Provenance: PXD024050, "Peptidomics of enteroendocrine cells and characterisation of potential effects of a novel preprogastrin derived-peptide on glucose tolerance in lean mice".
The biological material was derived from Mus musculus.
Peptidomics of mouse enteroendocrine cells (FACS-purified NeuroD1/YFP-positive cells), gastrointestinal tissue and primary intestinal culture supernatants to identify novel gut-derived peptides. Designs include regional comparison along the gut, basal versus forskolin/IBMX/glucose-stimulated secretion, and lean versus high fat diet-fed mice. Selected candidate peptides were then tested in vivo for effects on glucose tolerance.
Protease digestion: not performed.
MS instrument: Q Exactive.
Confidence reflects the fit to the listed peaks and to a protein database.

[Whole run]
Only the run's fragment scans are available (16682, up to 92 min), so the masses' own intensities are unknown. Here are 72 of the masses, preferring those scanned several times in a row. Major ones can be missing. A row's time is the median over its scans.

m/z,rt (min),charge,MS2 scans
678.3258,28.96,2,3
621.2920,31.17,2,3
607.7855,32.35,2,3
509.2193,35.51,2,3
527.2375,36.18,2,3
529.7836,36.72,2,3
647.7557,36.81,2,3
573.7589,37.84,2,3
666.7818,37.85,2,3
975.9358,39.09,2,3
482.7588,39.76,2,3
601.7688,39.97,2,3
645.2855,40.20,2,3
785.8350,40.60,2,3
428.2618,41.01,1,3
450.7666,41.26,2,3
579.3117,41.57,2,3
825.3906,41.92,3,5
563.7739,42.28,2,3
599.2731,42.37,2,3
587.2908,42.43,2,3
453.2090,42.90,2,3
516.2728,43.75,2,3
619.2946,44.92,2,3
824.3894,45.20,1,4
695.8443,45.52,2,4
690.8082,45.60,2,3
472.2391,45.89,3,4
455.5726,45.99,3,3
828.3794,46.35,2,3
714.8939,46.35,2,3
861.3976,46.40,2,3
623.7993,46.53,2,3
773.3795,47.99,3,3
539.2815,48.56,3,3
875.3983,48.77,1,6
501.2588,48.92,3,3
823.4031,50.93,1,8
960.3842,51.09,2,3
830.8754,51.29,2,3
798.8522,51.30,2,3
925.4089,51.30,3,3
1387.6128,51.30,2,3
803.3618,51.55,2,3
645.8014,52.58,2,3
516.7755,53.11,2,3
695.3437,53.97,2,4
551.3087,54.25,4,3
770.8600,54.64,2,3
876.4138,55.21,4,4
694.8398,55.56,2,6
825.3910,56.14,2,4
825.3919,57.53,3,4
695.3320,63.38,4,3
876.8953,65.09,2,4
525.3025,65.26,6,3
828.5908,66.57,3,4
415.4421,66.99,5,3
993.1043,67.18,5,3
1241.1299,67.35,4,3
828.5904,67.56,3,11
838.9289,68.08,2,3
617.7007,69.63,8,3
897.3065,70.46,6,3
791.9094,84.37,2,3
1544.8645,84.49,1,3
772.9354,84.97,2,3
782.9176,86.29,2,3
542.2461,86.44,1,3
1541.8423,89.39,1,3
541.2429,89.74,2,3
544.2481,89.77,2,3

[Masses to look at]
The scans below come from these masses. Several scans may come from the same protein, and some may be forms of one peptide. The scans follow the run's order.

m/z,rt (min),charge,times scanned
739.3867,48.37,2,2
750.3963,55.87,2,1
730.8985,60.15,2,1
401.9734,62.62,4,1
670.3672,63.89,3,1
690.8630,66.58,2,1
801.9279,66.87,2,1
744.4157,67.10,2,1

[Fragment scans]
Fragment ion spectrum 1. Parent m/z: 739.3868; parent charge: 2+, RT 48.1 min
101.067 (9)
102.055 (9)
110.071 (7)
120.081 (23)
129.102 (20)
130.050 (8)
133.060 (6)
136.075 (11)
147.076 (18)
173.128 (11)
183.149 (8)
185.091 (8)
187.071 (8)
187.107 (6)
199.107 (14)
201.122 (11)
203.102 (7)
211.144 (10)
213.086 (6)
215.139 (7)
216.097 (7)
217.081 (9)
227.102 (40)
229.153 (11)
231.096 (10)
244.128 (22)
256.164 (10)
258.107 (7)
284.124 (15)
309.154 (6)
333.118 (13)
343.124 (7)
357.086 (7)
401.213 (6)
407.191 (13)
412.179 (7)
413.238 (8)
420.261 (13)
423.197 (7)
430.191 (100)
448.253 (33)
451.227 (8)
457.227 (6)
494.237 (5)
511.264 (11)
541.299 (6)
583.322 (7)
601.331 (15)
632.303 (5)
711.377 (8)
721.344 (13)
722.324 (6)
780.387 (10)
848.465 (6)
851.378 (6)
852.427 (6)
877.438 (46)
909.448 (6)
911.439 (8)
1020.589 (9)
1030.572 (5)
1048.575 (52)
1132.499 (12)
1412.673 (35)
Potential peptides:
* SLGKGSAPPGPVPEGQ (prob. 90%)
Identified fragments:
147.076 y1
430.191 y4
780.387 y8
877.438 y9
201.122 b2
601.331 b7
1048.575 b12
130.050 y1-NH3
187.071 y2-NH3
412.179 y4-H2O
583.322 b7-H2O
1030.572 b12-H2O
173.128 a2
216.097 int(GSA)
284.124 int(PEG)
448.253 int(PPGPV)
102.055 imm(E)

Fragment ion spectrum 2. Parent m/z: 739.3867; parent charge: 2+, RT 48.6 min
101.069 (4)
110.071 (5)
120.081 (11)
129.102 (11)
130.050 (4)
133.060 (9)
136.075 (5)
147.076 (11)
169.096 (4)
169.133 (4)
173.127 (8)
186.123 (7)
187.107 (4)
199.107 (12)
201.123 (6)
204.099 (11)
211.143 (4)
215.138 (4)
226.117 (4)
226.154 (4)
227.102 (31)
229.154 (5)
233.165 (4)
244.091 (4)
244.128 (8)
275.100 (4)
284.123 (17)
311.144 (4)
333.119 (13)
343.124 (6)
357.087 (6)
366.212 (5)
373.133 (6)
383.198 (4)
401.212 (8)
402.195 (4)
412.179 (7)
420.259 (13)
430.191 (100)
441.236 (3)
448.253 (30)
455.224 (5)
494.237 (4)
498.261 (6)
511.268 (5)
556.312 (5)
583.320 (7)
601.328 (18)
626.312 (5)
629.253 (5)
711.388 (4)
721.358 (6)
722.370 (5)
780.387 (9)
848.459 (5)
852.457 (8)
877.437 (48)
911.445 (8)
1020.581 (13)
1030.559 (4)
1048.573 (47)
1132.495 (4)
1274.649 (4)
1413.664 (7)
The same precursor as scan 1. Recurring here: that scan's b2, b7, b12, y1, y4, y8 and y9.
Potential peptides:
* SLGKGSAPPGPVPEGQ (prob. 90%)
Identified fragments:
147.076 y1
204.099 y2
430.191 y4
626.312 y6
780.387 y8
877.437 y9
201.123 b2
601.328 b7
852.457 b10
1048.573 b12
130.050 y1-NH3
412.179 y4-H2O
583.320 b7-H2O
1030.559 b12-H2O
173.127 a2
1020.581 a12
169.096 int(AP)
186.123 int(GK)
199.107 int(PE-CO)
227.102 int(PE)
284.123 int(PEG)
448.253 int(PPGPV)

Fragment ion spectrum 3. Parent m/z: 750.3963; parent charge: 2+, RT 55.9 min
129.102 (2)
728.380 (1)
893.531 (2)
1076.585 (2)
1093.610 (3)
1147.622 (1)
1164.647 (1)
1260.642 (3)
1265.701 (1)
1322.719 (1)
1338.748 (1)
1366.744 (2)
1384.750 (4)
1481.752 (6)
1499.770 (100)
Potential peptides:
* RLIRGPAEAEATTD (prob. 90%)
Identified fragments:
893.531 b8
1093.610 b10
1164.647 b11
1265.701 b12
1366.744 b13
1076.585 b10-NH3
1147.622 b11-NH3
1338.748 a13

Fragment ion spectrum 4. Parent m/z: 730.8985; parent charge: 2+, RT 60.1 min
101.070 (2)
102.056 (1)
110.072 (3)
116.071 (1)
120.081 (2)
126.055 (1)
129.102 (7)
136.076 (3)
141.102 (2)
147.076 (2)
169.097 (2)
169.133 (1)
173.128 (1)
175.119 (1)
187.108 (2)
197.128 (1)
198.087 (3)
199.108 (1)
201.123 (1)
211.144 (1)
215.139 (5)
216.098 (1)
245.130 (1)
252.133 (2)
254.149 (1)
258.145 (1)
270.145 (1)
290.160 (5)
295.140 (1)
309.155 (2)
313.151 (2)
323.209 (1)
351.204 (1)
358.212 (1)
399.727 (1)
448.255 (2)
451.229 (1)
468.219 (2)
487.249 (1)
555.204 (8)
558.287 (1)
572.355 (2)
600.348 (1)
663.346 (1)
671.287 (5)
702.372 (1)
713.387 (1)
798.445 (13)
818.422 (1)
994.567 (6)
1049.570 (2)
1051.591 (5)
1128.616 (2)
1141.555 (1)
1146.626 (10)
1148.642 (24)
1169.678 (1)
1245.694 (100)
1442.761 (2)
Potential peptides:
* GSAPPGPVPEGQIRV (prob. 99%)
Identified fragments:
572.355 y5
798.445 y7
399.727 y7²⁺
994.567 y9
1051.591 y10
1148.642 y11
1245.694 y12
216.098 b3
313.151 b4
663.346 b8
198.087 b3-H2O
295.140 b4-H2O
141.102 int(AP-CO)
169.097 int(AP)
169.133 int(PV-CO)
197.128 int(PV)
252.133 int(PPG)
254.149 int(GPV)
351.204 int(PGPV)
448.255 int(PPGPV)
101.070 imm(Q)
102.056 imm(E)

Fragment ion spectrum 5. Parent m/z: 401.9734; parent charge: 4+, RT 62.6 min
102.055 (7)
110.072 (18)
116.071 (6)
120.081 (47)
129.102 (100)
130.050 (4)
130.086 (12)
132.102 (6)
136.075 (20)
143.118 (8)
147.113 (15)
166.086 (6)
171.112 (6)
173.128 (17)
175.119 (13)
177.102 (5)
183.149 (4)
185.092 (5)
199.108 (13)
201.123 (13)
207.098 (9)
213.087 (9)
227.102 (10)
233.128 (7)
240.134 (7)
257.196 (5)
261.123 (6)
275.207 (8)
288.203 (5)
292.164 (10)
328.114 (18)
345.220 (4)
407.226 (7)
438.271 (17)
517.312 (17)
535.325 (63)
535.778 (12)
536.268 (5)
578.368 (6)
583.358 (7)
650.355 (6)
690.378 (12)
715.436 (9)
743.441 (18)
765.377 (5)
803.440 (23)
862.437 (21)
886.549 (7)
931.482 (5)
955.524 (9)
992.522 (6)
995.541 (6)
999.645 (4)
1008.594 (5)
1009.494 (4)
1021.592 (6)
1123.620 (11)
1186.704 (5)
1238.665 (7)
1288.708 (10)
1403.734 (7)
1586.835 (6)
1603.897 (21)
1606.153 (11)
Potential peptides:
* PEKKLFPDDPYKK (prob. 99%)
Identified fragments:
147.113 y1
275.207 y2
438.271 y3
535.325 y4
650.355 y5
765.377 y6
862.437 y7
1009.494 y8
227.102 b2
743.441 b6
955.524 b8
535.778 b9²⁺
129.102 y1-H2O
130.086 y1-NH3
257.196 y2-H2O
517.312 y4-H2O
578.368 b5-H2O
199.108 a2
328.114 int(PDD)
102.055 imm(E)
120.081 imm(F)
136.075 imm(Y)

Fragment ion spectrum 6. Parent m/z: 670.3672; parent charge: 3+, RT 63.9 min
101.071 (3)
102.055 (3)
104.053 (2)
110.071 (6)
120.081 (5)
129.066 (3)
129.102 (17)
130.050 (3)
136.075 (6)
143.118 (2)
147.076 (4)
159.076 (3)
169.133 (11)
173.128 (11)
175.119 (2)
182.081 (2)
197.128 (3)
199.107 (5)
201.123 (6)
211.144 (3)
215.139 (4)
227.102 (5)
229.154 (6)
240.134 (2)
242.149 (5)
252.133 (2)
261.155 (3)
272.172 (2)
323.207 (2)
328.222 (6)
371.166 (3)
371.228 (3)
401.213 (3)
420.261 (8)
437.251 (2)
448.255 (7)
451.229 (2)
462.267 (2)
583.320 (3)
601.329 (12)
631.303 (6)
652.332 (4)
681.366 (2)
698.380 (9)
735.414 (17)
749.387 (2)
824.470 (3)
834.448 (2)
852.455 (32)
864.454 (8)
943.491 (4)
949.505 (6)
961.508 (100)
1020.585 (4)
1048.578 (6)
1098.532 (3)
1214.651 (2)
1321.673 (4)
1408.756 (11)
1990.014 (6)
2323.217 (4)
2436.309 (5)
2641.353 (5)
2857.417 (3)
Against scan 1, the neutral mass is about 531.32 Da heavier. Shared peaks include that scan's b2, b7 and b12. Shifted by that mass: that scan's y4 to 961.508 (y8 here), y9 to 1408.756 (y13 here).
Potential peptides:
* SLGKGSAPPGPVPEGQIRVY (prob. 99%)
Identified fragments:
182.081 y1
437.251 y3
735.414 y6
864.454 y7
961.508 y8
1214.651 y11
1408.756 y13
201.123 b2
601.329 b7
698.380 b8
852.455 b10
949.505 b11
1048.578 b12
943.491 y8-H2O
240.134 b3-H2O
583.320 b7-H2O
834.448 b10-H2O
173.128 a2
1020.585 a12
159.076 int(SA)
169.133 int(PV-CO)
197.128 int(PV)
199.107 int(PE-CO)
227.102 int(PE)
242.149 int(QI)
252.133 int(PPG)
448.255 int(PPGPV)
681.366 int(PEGQIR)
101.071 imm(Q)
102.055 imm(E)
136.075 imm(Y)

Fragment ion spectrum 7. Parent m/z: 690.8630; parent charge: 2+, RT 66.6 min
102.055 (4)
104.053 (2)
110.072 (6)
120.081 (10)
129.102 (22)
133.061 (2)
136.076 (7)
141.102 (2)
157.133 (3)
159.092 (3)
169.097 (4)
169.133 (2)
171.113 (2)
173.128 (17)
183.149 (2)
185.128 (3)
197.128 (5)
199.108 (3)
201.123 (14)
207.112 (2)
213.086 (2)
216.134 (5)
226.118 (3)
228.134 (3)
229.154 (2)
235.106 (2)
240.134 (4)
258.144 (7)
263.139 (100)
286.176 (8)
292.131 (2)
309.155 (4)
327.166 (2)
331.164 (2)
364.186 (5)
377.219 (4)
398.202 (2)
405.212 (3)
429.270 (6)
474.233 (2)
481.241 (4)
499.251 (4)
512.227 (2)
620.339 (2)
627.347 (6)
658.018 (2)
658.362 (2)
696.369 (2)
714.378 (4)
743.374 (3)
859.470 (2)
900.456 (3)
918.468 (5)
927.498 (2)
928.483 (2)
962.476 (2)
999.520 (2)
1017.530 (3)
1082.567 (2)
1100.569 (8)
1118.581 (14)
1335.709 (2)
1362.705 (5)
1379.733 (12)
Potential peptides:
* SLGFSKPAASATPF (prob. 99%)
Identified fragments:
263.139 y2
364.186 y3
201.123 b2
258.144 b3
405.212 b4
620.339 b6
859.470 b9
1017.530 b11
1118.581 b12
743.374 y8-H2O
240.134 b3-H2O
474.233 b5-H2O
928.483 b10-H2O
999.520 b11-H2O
1100.569 b12-H2O
173.128 a2
377.219 a4
141.102 int(PA-CO)
169.097 int(PA)
171.113 int(LG)
199.108 int(TP)
207.112 int(FS-CO)
216.134 int(SK)
235.106 int(FS)
292.131 int(GFS)
327.166 int(PAAS)
398.202 int(PAASA)
499.251 int(PAASAT)
120.081 imm(F)

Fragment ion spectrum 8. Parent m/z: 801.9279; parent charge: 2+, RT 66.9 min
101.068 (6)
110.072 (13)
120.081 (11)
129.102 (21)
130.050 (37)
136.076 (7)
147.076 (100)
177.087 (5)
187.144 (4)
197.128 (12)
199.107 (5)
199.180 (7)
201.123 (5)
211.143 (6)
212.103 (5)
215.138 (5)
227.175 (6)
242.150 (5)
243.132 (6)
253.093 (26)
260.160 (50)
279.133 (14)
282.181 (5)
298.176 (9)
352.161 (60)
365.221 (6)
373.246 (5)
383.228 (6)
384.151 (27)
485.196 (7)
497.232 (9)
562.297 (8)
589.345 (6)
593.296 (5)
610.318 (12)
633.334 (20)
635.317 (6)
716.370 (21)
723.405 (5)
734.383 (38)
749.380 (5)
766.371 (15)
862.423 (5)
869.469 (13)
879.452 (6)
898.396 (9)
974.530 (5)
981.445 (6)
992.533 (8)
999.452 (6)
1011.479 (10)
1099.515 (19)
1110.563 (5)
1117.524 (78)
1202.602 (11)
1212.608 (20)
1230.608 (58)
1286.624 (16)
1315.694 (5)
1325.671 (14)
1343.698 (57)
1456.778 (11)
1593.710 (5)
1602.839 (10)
Potential peptides:
* DHVPLATPNGDILIQ (prob. 99%)
Identified fragments:
147.076 y1
260.160 y2
373.246 y3
869.469 y8
253.093 b2
352.161 b3
562.297 b5
633.334 b6
734.383 b7
1117.524 b11
1230.608 b12
1343.698 b13
1456.778 b14
130.050 y1-NH3
242.150 y2-H2O
243.132 y2-NH3
716.370 b7-H2O
1099.515 b11-H2O
1212.608 b12-H2O
1325.671 b13-H2O
1315.694 a13
1602.839 precursor
197.128 int(VP)
199.107 int(TP)
199.180 int(IL-CO)
211.143 int(PL)
212.103 int(PN)
227.175 int(IL)
282.181 int(PLA)
383.228 int(PLAT)
384.151 int(PNGD)
497.232 int(PNGDI)
610.318 int(PNGDIL)
110.072 imm(H)

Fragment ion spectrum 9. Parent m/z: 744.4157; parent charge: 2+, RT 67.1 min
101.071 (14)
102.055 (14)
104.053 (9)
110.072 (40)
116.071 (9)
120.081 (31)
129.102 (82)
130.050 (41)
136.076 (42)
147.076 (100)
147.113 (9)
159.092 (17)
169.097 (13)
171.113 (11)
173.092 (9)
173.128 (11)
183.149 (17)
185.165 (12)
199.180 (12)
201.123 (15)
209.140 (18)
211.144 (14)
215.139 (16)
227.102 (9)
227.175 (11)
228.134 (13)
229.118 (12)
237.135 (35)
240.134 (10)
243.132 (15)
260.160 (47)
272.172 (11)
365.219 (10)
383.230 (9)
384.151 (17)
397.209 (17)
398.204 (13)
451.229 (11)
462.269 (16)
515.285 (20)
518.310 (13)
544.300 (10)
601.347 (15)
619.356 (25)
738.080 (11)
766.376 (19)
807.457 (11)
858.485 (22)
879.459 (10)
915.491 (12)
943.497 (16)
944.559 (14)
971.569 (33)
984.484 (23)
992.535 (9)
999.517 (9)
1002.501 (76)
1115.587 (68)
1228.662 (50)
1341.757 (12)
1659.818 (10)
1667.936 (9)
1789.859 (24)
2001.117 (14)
Relative to scan 8, this peptide measures about 115.02 Da lighter. Shared peaks include that scan's y1 and y2. Moved by the same mass: that scan's b3 to 237.135 (b2 here), b6 to 518.310 (b5 here), b7 to 619.356 (b6 here), b11 to 1002.501 (b10 here), b12 to 1115.587 (b11 here).
Potential peptides:
* HVPLATPNGDILIQ (prob. 99%)
Identified fragments:
147.076 y1
260.160 y2
237.135 b2
518.310 b5
619.356 b6
1002.501 b10
1115.587 b11
1228.662 b12
1341.757 b13
130.050 y1-NH3
243.132 y2-NH3
984.484 b10-H2O
209.140 a2
173.092 int(AT)
183.149 int(PL-CO)
199.180 int(IL-CO)
201.123 int(DI-CO)
211.144 int(PL)
227.175 int(IL)
229.118 int(DI)
383.230 int(PLAT)
384.151 int(PNGD)
101.071 imm(Q)
110.072 imm(H)

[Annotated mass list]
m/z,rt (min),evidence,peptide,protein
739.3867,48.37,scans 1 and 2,SLGKGSAPPGPVPEGQ,Gsto1
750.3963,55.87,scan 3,RLIRGPAEAEATTD,Twf1
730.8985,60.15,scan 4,GSAPPGPVPEGQIRV,Gsto1
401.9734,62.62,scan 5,PEKKLFPDDPYKK,Gsto1
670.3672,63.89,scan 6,SLGKGSAPPGPVPEGQIRVY,Gsto1
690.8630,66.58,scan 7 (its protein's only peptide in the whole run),SLGFSKPAASATPF,Nup58 (rests on one peptide)
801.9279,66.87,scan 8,DHVPLATPNGDILIQ,Abcd3
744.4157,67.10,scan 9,HVPLATPNGDILIQ,Abcd3

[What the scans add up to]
- Scans 1, 2, 4, 5 and 6: 4 peptides of Glutathione S-transferase omega-1 (Gsto1, O09131). These scans cover residues 8-27 and 98-110 of its 240 residues.
- Scans 8 and 9: 2 peptides of ATP-binding cassette sub-family D member 3 (Abcd3, P55096). These scans cover residues 443-457 of its 659 residues.